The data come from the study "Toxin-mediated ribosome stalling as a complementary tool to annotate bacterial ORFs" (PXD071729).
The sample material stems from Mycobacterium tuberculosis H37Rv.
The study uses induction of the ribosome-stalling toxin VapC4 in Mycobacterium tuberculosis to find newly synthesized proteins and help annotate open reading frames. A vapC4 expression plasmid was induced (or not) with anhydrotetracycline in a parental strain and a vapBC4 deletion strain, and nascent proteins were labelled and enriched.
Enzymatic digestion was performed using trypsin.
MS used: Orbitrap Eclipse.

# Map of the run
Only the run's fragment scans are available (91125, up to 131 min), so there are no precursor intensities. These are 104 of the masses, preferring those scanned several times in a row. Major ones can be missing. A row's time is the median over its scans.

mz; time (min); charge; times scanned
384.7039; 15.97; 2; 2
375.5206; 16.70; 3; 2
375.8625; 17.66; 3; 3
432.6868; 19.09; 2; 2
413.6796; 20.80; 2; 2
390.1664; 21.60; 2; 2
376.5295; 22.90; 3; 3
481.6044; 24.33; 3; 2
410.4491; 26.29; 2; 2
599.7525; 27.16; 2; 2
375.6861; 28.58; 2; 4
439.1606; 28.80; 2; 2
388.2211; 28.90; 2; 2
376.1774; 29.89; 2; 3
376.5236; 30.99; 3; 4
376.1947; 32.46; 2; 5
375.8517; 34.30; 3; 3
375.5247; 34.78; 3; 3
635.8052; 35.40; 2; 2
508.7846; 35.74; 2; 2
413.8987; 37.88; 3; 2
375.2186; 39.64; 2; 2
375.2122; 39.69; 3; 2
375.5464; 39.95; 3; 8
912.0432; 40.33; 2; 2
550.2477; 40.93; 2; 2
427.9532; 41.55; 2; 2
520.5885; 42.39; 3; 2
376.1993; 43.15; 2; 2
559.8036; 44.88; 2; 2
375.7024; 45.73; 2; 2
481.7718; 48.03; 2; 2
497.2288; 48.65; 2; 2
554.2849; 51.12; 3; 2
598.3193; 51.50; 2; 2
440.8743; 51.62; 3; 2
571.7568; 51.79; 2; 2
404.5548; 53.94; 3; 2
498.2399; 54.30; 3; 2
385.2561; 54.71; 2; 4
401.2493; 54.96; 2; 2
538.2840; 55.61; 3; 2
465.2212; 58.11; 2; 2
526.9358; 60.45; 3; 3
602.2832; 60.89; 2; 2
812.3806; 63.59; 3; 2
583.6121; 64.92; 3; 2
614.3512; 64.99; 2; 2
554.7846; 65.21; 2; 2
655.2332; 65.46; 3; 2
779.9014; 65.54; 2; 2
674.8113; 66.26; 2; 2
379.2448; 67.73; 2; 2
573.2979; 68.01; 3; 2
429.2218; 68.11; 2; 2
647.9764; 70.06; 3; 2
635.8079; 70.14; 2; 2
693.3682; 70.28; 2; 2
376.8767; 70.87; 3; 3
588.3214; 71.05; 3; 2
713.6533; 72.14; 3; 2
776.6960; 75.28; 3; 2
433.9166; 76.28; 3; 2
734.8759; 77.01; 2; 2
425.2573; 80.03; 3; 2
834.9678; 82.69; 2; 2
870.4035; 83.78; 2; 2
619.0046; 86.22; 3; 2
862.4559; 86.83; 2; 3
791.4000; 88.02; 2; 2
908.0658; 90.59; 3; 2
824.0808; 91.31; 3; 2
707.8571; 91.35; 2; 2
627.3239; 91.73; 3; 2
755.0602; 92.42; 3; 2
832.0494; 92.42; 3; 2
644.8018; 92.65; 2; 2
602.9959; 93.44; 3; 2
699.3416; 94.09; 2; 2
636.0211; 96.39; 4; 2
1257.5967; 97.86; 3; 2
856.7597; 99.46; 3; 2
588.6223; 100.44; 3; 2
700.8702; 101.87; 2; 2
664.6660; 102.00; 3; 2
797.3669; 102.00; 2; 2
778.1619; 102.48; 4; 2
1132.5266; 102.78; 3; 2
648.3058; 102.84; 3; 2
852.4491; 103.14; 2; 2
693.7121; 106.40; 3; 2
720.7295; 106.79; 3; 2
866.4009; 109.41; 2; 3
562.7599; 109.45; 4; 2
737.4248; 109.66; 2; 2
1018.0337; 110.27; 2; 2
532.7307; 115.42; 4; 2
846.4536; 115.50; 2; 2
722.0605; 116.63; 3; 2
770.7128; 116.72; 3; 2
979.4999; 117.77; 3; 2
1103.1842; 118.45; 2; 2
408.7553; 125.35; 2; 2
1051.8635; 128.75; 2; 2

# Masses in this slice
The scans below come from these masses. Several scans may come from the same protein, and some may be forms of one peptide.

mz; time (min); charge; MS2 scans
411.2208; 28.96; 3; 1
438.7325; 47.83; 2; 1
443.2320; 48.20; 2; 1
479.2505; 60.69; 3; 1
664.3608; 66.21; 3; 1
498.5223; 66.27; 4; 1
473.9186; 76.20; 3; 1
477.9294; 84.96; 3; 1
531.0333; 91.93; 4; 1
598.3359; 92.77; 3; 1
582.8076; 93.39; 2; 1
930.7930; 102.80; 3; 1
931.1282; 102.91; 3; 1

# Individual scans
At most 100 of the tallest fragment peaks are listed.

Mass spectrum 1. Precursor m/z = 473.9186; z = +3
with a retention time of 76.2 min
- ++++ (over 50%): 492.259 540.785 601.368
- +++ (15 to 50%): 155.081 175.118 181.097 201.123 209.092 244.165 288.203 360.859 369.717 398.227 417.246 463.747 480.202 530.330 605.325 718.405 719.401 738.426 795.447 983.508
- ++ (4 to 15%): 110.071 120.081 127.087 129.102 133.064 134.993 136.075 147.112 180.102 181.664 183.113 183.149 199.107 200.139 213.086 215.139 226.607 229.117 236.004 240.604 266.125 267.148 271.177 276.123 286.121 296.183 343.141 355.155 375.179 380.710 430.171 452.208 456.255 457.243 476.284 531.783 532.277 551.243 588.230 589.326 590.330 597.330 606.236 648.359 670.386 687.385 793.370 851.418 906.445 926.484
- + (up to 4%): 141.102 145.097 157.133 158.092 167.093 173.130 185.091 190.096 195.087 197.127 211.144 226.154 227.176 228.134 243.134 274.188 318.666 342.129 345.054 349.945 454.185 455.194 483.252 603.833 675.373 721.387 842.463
Fragment ions:
| m/z | ion |
|---|---|
| 175.118 | y1 |
| 288.203 | y2 |
| 417.246 | y3 |
| 530.330 | y4 |
| 601.368 | y5 |
| 738.426 | y6 |
| 369.717 | y6^2 |
| 795.447 | y7 |
| 398.227 | y7^2 |
| 926.484 | y8 |
| 463.747 | y8^2 |
| 983.508 | y9 |
| 492.259 | y9^2 |
| 540.785 | y10^2 |
| 360.859 | y10^3 |
| 597.330 | y11^2 |
| 158.092 | y1-NH3 |
| 271.177 | y2-NH3 |
| 483.252 | y9-H2O^2 |
| 531.783 | y10-H2O^2 |
| 532.277 | y10-NH3^2 |
| 209.092 | b2-H2O |
| 199.107 | a2 |
| 127.087 | internal PG-CO |
| 155.081 | internal PG |
| 167.093 | internal GH-CO |
| 183.149 | internal PI-CO |
| 195.087 | internal GH |
| 211.144 | internal PI |
| 215.139 | internal IE-CO |
| 243.134 | internal IE |
| 266.125 | internal GHA |
| 286.121 | internal PGM |
| 343.141 | internal PGMG |
| 480.202 | internal PGMGH |
| 551.243 | internal PGMGHA |
| 110.071 | imm(H) |
Potential peptides:
  EPIPGMGHAIELR (confidence 99%)

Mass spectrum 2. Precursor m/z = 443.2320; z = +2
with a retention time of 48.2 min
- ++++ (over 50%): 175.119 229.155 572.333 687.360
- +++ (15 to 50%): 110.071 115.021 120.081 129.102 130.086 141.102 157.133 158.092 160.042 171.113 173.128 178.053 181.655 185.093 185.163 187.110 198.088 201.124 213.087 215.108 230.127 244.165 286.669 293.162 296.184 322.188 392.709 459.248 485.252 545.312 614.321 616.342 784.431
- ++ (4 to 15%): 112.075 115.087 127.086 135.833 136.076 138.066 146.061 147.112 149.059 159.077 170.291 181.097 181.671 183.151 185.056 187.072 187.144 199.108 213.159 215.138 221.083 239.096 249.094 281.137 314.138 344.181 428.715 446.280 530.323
Fragment ions:
| m/z | ion |
|---|---|
| 175.119 | y1 |
| 322.188 | y2 |
| 459.248 | y3 |
| 572.333 | y4 |
| 286.669 | y4^2 |
| 687.360 | y5 |
| 344.181 | y5^2 |
| 392.709 | y6^2 |
| 199.108 | b2 |
| 314.138 | b3 |
| 158.092 | y1-NH3 |
| 181.097 | b2-H2O |
| 171.113 | a2 |
| 110.071 | imm(H) |
| 120.081 | imm(F) |
Potential peptides:
  TPDIHFR (confidence 99%)

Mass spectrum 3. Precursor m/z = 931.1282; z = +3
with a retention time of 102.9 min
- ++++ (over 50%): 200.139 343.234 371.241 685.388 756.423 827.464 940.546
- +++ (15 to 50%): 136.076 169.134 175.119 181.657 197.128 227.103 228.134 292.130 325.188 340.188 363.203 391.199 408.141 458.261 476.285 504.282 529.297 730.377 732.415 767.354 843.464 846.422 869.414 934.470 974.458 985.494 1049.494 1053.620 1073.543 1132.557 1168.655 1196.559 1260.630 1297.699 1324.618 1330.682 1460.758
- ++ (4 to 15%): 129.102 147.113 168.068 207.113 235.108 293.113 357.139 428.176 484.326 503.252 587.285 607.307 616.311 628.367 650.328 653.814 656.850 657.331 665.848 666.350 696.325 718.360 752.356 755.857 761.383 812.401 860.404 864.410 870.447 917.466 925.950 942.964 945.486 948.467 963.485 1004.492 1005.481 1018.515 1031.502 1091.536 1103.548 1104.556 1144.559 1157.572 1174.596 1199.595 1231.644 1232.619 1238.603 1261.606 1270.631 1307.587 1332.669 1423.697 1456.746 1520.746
Fragment ions:
| m/z | ion |
|---|---|
| 175.119 | y1 |
| 371.241 | y3 |
| 484.326 | y4 |
| 732.415 | y6 |
| 934.470 | y8 |
| 1049.494 | y9 |
| 1196.559 | y10 |
| 1324.618 | y11 |
| 1423.697 | y12 |
| 1520.746 | y13 |
| 974.458 | y18^2 |
| 235.108 | b2 |
| 292.130 | b3 |
| 391.199 | b4 |
| 504.282 | b5 |
| 730.377 | b7 |
| 843.464 | b8 |
| 1199.595 | b12 |
| 1270.631 | b13 |
| 985.494 | y9-CH4SO |
| 1132.557 | y10-CH4SO |
| 1260.630 | y11-CH4SO |
| 1307.587 | y11-NH3 |
| 653.814 | y11-H2O^2 |
| 1456.746 | y13-CH4SO |
| 752.356 | y13-NH3^2 |
| 207.113 | a2 |
| 363.203 | a4 |
| 476.285 | a5 |
| 228.134 | internal AGV |
| 325.188 | internal PVQ |
| 340.188 | internal IPE |
| 357.139 | internal PSGD |
| 428.176 | internal PSGDA |
| 587.285 | internal PVQFD |
| 136.076 | imm(Y) |
Potential peptides:
  YAGVIPELPSGDAPVQFDSDM[Oxidation]TLPVR at M+1 (confidence 99%)

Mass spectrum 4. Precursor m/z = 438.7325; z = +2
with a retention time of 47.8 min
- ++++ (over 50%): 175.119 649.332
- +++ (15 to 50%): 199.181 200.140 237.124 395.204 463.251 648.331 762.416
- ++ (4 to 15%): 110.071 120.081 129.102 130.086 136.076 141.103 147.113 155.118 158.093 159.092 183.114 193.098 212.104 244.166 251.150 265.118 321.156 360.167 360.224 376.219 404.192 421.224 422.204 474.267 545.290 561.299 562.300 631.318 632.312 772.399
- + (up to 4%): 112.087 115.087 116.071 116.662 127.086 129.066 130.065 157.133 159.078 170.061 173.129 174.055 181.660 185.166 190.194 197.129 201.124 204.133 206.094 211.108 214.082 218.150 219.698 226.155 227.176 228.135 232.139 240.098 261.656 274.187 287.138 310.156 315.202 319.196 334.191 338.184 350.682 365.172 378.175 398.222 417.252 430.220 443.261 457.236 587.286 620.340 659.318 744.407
Fragment ions:
| m/z | ion |
|---|---|
| 147.113 | y1 |
| 218.150 | y2 |
| 319.196 | y3 |
| 376.219 | y4 |
| 463.251 | y5 |
| 649.332 | y6 |
| 762.416 | y7 |
| 228.135 | b2 |
| 659.318 | b6 |
| 129.102 | y1-H2O |
| 130.086 | y1-NH3 |
| 201.124 | y2-NH3 |
| 631.318 | y6-H2O |
| 744.407 | y7-H2O |
| 211.108 | b2-NH3 |
| 200.140 | a2 |
| 430.220 | parent-NH3^2 |
| 159.092 | imm(W) |
Potential peptides:
  NIWSGTAK (confidence 99%)

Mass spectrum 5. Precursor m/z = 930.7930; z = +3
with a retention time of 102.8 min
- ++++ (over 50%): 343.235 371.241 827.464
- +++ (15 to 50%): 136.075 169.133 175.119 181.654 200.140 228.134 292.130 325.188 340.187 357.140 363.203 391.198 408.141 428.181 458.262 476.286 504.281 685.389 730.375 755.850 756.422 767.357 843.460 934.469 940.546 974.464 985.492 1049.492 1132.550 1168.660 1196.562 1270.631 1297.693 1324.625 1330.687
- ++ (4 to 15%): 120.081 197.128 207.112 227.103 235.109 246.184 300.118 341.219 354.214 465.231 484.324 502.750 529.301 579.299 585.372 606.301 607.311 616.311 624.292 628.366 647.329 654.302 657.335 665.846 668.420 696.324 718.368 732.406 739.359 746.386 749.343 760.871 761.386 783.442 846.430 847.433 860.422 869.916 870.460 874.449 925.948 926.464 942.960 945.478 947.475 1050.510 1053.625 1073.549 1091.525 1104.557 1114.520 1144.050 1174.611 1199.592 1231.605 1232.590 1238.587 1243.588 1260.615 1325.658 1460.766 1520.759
Fragment ions:
| m/z | ion |
|---|---|
| 175.119 | y1 |
| 371.241 | y3 |
| 484.324 | y4 |
| 585.372 | y5 |
| 732.406 | y6 |
| 847.433 | y7 |
| 934.469 | y8 |
| 1049.492 | y9 |
| 1196.562 | y10 |
| 1324.625 | y11 |
| 1520.759 | y13 |
| 760.871 | y13^2 |
| 974.464 | y18^2 |
| 1144.050 | y21^2 |
| 235.109 | b2 |
| 292.130 | b3 |
| 391.198 | b4 |
| 504.281 | b5 |
| 730.375 | b7 |
| 843.460 | b8 |
| 1199.592 | b12 |
| 1270.631 | b13 |
| 354.214 | y3-NH3 |
| 783.442 | y7-CH4SO |
| 985.492 | y9-CH4SO |
| 1260.615 | y11-CH4SO |
| 654.302 | y11-NH3^2 |
| 207.112 | a2 |
| 363.203 | a4 |
| 476.286 | a5 |
| 340.187 | internal IPE |
| 341.219 | internal AGVI |
| 357.140 | internal PSGD |
| 428.181 | internal PSGDA |
| 120.081 | imm(F) |
| 136.075 | imm(Y) |
Potential peptides:
  YAGVIPELPSGDAPVQFDSDM[Oxidation]TLPVR (confidence 99%)
Probably co-isolated: NLPAGHGLNAQTGVYEDLLAAGVADPVK (3+), giving b2 228.134, y2 246.184, b3 325.188, y3 343.235, y4 458.262, y5 529.301, y6 628.366, b7 647.329, y7 685.389, y8 756.422, y9 827.464, b9 874.449, y10 940.546, y11 1053.625, b11 1073.549, y12 1168.660, y13 1297.693, b14 1330.687, y14 1460.766

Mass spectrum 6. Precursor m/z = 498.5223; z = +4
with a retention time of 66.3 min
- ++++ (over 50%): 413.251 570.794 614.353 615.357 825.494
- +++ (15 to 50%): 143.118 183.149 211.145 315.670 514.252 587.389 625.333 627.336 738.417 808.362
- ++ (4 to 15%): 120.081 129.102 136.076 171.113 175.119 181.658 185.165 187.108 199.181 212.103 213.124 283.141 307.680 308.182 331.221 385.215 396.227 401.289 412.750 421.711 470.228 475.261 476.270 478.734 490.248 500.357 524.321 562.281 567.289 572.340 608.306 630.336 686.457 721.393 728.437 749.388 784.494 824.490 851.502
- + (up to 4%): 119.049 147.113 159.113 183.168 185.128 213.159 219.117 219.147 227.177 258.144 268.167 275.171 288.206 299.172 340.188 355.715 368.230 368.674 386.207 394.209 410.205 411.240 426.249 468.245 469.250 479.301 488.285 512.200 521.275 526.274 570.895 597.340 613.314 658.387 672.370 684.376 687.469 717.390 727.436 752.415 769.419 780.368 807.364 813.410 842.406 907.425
Fragment ions:
| m/z | ion |
|---|---|
| 175.119 | y1 |
| 331.221 | y2 |
| 630.336 | y5 |
| 315.670 | y5^2 |
| 421.711 | y7^2 |
| 478.734 | y8^2 |
| 514.252 | y9^2 |
| 570.794 | y10^2 |
| 627.336 | y11^2 |
| 625.333 | b6 |
| 738.417 | b7 |
| 851.502 | b8 |
| 526.274 | y4-NH3 |
| 562.281 | y10-NH3^2 |
| 608.306 | b6-NH3 |
| 721.393 | b7-NH3 |
| 615.357 | b12-NH3^2 |
| 672.370 | b13-H2O^2 |
| 187.108 | a2 |
| 597.340 | a6 |
| 283.141 | internal PAN |
| 299.172 | internal ANI |
| 396.227 | internal PANI |
| 411.240 | internal KPAN |
| 512.200 | internal PDSPD |
Potential peptides:
  DVKPANILIANPDSPDRR (confidence 99%)
Probably co-isolated: AVPLPLEQK (2+), giving y1 147.113, b2 171.113, b3 268.167, y2 275.171, y5 614.353, y6 727.436, y7 824.490

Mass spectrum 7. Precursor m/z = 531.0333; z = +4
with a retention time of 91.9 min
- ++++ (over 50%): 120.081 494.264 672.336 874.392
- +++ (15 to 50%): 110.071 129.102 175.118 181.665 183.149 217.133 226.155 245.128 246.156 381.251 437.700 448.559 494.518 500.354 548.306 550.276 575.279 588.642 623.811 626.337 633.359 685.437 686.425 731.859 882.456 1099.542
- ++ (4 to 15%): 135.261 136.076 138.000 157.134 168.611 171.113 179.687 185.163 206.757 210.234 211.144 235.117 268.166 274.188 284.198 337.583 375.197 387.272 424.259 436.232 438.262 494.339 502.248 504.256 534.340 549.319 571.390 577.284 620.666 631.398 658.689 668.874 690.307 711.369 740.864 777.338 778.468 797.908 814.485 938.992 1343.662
Fragment ions:
| m/z | ion |
|---|---|
| 175.118 | y1 |
| 246.156 | y2 |
| 375.197 | y3 |
| 575.279 | y5 |
| 690.307 | y6 |
| 777.338 | y7 |
| 874.392 | y8 |
| 437.700 | y8^2 |
| 1099.542 | y10 |
| 550.276 | y10^2 |
| 623.811 | y11^2 |
| 1343.662 | y12 |
| 672.336 | y12^2 |
| 448.559 | y12^3 |
| 740.864 | y13^2 |
| 882.456 | y16^2 |
| 588.642 | y16^3 |
| 938.992 | y17^2 |
| 626.337 | y17^3 |
| 658.689 | y18^3 |
| 494.264 | y18^4 |
| 245.128 | b2 |
| 778.468 | b7 |
| 438.262 | b8^2 |
| 731.859 | y13-H2O^2 |
| 217.133 | a2 |
| 171.113 | internal LG |
| 183.149 | internal PL-CO |
| 211.144 | internal PL |
| 226.155 | internal PK |
| 268.166 | internal PLG |
| 284.198 | internal LGL |
| 381.251 | internal PLGL |
| 631.398 | internal PLGLIH |
| 110.071 | imm(H) |
| 120.081 | imm(F) |
| 494.518 | y18^4 13C |
Potential peptides:
  FPLGLIHPFPKPSDAEEAR (confidence 99%)

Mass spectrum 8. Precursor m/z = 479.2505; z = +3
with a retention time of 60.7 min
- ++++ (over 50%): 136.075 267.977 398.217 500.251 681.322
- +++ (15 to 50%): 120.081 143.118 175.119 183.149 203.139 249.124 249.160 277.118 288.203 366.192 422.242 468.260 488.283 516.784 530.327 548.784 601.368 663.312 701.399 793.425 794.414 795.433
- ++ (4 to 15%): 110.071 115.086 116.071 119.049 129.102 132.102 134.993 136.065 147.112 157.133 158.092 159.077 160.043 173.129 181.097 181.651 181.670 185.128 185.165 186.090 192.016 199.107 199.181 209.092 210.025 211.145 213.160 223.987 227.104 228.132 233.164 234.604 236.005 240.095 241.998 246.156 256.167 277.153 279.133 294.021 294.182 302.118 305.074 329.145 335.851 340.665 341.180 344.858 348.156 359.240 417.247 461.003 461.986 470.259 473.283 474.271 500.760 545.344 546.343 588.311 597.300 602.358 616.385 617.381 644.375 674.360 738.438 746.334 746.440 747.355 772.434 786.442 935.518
Relative to scan 1, this peptide measures about 16.00 Da heavier. Recurring here: scan 1's y1, y2, y3, y4, y5, y6 and y7. Moved by the same mass, divided by the ion's charge: that scan's y9^2 to 500.251, y10^2 to 548.784, y10^3 to 366.192.
Fragment ions:
| m/z | ion |
|---|---|
| 175.119 | y1 |
| 288.203 | y2 |
| 417.247 | y3 |
| 530.327 | y4 |
| 601.368 | y5 |
| 738.438 | y6 |
| 795.433 | y7 |
| 500.251 | y9^2 |
| 548.784 | y10^2 |
| 366.192 | y10^3 |
| 227.104 | b2 |
| 158.092 | y1-NH3 |
| 468.260 | y9-CH4SO^2 |
| 516.784 | y10-CH4SO^2 |
| 209.092 | b2-H2O |
| 199.107 | a2 |
| 110.071 | imm(H) |
Potential peptides:
  EPIPGM[Oxidation]GHAIELR (confidence 99%)

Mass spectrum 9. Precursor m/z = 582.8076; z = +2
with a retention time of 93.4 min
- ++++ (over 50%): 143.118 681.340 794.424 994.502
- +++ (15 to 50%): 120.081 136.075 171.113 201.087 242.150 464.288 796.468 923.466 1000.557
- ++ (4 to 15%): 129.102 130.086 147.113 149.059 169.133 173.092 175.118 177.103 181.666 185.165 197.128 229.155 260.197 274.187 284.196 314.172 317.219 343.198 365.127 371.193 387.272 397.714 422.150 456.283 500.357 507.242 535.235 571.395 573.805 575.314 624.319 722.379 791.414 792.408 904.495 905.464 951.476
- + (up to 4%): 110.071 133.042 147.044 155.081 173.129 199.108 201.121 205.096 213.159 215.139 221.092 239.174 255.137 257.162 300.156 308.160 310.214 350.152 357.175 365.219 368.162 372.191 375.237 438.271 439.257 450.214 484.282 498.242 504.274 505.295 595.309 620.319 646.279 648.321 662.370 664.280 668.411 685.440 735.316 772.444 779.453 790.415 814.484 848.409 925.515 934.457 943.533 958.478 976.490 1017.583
Fragment ions:
| m/z | ion |
|---|---|
| 147.113 | y1 |
| 260.197 | y2 |
| 317.219 | y3 |
| 464.288 | y4 |
| 624.319 | y5 |
| 681.340 | y6 |
| 794.424 | y7 |
| 397.714 | y7^2 |
| 923.466 | y8 |
| 994.502 | y9 |
| 171.113 | b2 |
| 242.150 | b3 |
| 371.193 | b4 |
| 484.282 | b5 |
| 129.102 | y1-H2O |
| 130.086 | y1-NH3 |
| 976.490 | y9-H2O |
| 143.118 | a2 |
| 343.198 | a4 |
| 456.283 | a5 |
| 573.805 | parent-H2O^2 |
| 173.092 | internal AE-CO |
| 177.103 | internal FG-CO |
| 201.087 | internal AE |
| 205.096 | internal FG |
| 300.156 | internal ELG |
| 314.172 | internal LAE |
| 365.127 | internal GC[Carbamidomethyl]F |
| 422.150 | internal GC[Carbamidomethyl]FG |
| 120.081 | imm(F) |
| 133.042 | imm(C(cam)) |
Potential peptides:
  GLAELGC[Carbamidomethyl]FGLK (confidence 99%)

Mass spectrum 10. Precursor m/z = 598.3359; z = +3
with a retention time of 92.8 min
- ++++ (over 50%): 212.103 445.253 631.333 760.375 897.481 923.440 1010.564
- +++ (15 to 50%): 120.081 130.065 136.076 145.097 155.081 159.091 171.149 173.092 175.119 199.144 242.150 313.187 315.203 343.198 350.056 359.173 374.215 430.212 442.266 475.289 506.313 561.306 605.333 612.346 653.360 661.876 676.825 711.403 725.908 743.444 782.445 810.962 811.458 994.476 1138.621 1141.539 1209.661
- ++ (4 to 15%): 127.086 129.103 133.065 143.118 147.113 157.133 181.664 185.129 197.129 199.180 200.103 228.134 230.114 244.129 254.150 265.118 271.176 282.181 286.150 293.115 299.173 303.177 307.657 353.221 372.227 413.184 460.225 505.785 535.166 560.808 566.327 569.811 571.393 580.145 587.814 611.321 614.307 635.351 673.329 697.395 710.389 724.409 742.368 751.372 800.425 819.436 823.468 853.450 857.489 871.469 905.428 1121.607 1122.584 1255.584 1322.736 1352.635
Fragment ions:
| m/z | ion |
|---|---|
| 147.113 | y1 |
| 475.289 | y4 |
| 612.346 | y5 |
| 897.481 | y8 |
| 1010.564 | y9 |
| 505.785 | y9^2 |
| 1138.621 | y10 |
| 569.811 | y10^2 |
| 1209.661 | y11 |
| 605.333 | y11^2 |
| 1322.736 | y12 |
| 661.876 | y12^2 |
| 697.395 | y13^2 |
| 725.908 | y14^2 |
| 810.962 | y16^2 |
| 173.092 | b2 |
| 230.114 | b3 |
| 343.198 | b4 |
| 129.103 | y1-H2O |
| 1121.607 | y10-NH3 |
| 560.808 | y10-H2O^2 |
| 561.306 | y10-NH3^2 |
| 653.360 | y12-NH3^2 |
| 155.081 | b2-H2O |
| 212.103 | b3-H2O |
| 566.327 | b7-H2O |
| 145.097 | a2 |
| 315.203 | a4 |
| 228.134 | internal GLG |
| 242.150 | internal LGA |
| 299.173 | internal GLGA |
| 313.187 | internal LAQ |
| 811.458 | y16^2 13C |
Potential peptides:
  ATGLGALAQLDAVHNTLK (confidence 99%)

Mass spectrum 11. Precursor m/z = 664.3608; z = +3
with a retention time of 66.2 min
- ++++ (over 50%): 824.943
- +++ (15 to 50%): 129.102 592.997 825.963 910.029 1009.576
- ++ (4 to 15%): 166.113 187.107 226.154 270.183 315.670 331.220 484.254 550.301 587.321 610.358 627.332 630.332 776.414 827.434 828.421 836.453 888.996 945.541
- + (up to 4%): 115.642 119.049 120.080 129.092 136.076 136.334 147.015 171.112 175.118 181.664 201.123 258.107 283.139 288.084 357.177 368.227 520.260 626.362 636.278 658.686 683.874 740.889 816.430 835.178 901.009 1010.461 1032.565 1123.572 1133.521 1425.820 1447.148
Same neutral mass as scan 6, in a different charge state and at about the same time. The peaks in common include that scan's y1, y2, y5, y5^2 and y11^2.
Fragment ions:
| m/z | ion |
|---|---|
| 175.118 | y1 |
| 331.220 | y2 |
| 166.113 | y2^2 |
| 630.332 | y5 |
| 315.670 | y5^2 |
| 627.332 | y11^2 |
| 683.874 | y12^2 |
| 740.889 | y13^2 |
| 776.414 | y14^2 |
| 824.943 | y15^2 |
| 888.996 | y16^2 |
| 592.997 | y16^3 |
| 1010.461 | y9-NH3 |
| 816.430 | y15-NH3^2 |
| 187.107 | a2 |
| 658.686 | parent-NH3^3 |
| 226.154 | internal KP |
| 283.139 | internal PAN |
Potential peptides:
  DVKPANILIANPDSPDRR (confidence 99%)
Probably co-isolated: IGVAADIGAAPAPKPAPKPVPEPAPTPK (4+), giving b2 171.112, b3 270.183, y6 610.358, y8 836.453, y10 1032.565

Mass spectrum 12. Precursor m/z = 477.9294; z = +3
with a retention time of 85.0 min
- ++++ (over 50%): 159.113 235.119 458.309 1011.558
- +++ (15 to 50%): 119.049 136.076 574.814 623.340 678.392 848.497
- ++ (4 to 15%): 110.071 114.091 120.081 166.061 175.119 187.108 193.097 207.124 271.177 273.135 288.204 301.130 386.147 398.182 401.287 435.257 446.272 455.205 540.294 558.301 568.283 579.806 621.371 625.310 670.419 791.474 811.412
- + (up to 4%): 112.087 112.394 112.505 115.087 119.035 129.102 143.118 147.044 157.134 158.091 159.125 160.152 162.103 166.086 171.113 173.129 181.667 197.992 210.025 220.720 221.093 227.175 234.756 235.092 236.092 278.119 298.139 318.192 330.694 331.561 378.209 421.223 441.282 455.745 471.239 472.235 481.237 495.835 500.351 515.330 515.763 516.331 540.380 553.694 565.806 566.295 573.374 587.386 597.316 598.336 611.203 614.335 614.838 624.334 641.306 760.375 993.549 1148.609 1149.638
Fragment ions:
| m/z | ion |
|---|---|
| 175.119 | y1 |
| 288.204 | y2 |
| 401.287 | y3 |
| 458.309 | y4 |
| 621.371 | y5 |
| 678.392 | y6 |
| 791.474 | y7 |
| 848.497 | y8 |
| 1011.558 | y9 |
| 1148.609 | y10 |
| 574.814 | y10^2 |
| 623.340 | y11^2 |
| 187.108 | b2 |
| 421.223 | b4 |
| 641.306 | b6 |
| 811.412 | b8 |
| 158.091 | y1-NH3 |
| 271.177 | y2-NH3 |
| 441.282 | y4-NH3 |
| 566.295 | y10-NH3^2 |
| 159.113 | a2 |
| 143.118 | internal GI-CO |
| 171.113 | internal GI |
| 193.097 | internal YG-CO |
| 207.124 | internal PH-CO |
| 221.093 | internal YG |
| 227.175 | internal LL |
| 235.119 | internal PH |
| 273.135 | internal HY-CO |
| 301.130 | internal HY |
| 398.182 | internal PHY |
| 455.205 | internal PHYG |
| 568.283 | internal PHYGI |
| 625.310 | internal PHYGIG |
| 110.071 | imm(H) |
| 112.087 | imm(R-NH3) |
| 136.076 | imm(Y) |
Potential peptides:
  SVPHYGIGYGLLR (confidence 99%)

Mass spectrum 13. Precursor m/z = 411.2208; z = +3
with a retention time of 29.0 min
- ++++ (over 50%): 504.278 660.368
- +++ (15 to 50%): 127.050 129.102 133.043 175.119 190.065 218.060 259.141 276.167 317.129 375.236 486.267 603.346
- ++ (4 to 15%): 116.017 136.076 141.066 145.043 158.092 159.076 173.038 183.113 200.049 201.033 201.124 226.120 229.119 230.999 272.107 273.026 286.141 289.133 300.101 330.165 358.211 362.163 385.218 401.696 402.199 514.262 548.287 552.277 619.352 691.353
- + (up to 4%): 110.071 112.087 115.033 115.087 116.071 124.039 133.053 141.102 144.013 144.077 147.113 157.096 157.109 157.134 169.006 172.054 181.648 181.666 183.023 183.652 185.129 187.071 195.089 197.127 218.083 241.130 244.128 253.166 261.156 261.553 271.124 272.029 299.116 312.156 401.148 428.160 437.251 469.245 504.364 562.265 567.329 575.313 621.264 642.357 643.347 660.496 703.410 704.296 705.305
Fragment ions:
| m/z | ion |
|---|---|
| 175.119 | y1 |
| 660.368 | y5 |
| 229.119 | b2 |
| 385.218 | b3 |
| 514.262 | b4 |
| 286.141 | b5^2 |
| 157.109 | y1-H2O |
| 158.092 | y1-NH3 |
| 642.357 | y5-H2O |
| 643.347 | y5-NH3 |
| 201.124 | a2 |
| 486.267 | a4 |
| 112.087 | imm(R-NH3) |
Potential peptides:
  VEREGEKDLR at M+1 (confidence 50%)
  other (confidence 50%)

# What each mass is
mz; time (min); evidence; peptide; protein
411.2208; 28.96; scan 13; VEREGEKDLR at M+1 (uncertain); atpC, if the peptide is right
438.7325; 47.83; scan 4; NIWSGTAK; atpC
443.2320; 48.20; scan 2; TPDIHFR; ppsE
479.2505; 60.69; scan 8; EPIPGM[Oxidation]GHAIELR; ppsE
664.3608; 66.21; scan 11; DVKPANILIANPDSPDRR; pknF
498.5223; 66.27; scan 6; DVKPANILIANPDSPDRR; pknF
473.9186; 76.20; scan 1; EPIPGMGHAIELR; ppsE
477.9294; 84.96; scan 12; SVPHYGIGYGLLR; ppsE
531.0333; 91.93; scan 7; FPLGLIHPFPKPSDAEEAR; fadE10
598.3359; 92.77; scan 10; ATGLGALAQLDAVHNTLK; ppsE
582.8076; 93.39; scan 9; GLAELGC[Carbamidomethyl]FGLK; fadE10
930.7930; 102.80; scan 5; YAGVIPELPSGDAPVQFDSDM[Oxidation]TLPVR; ppsE
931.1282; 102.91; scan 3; YAGVIPELPSGDAPVQFDSDM[Oxidation]TLPVR at M+1; ppsE

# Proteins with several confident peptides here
- Scans 1, 2, 3, 5, 8, 10 and 12: 5 peptides of Phenolphthiocerol/phthiocerol polyketide synthase subunit E (ppsE, P9WQE1). These scans cover residues 1325-1355 and 1370-1415 of its 1488 residues.
- Scans 7 and 9: 2 peptides of Probable acyl-CoA dehydrogenase FadE10 (fadE10, P9WQF7). These scans cover residues 38-56 and 89-99 of its 650 residues.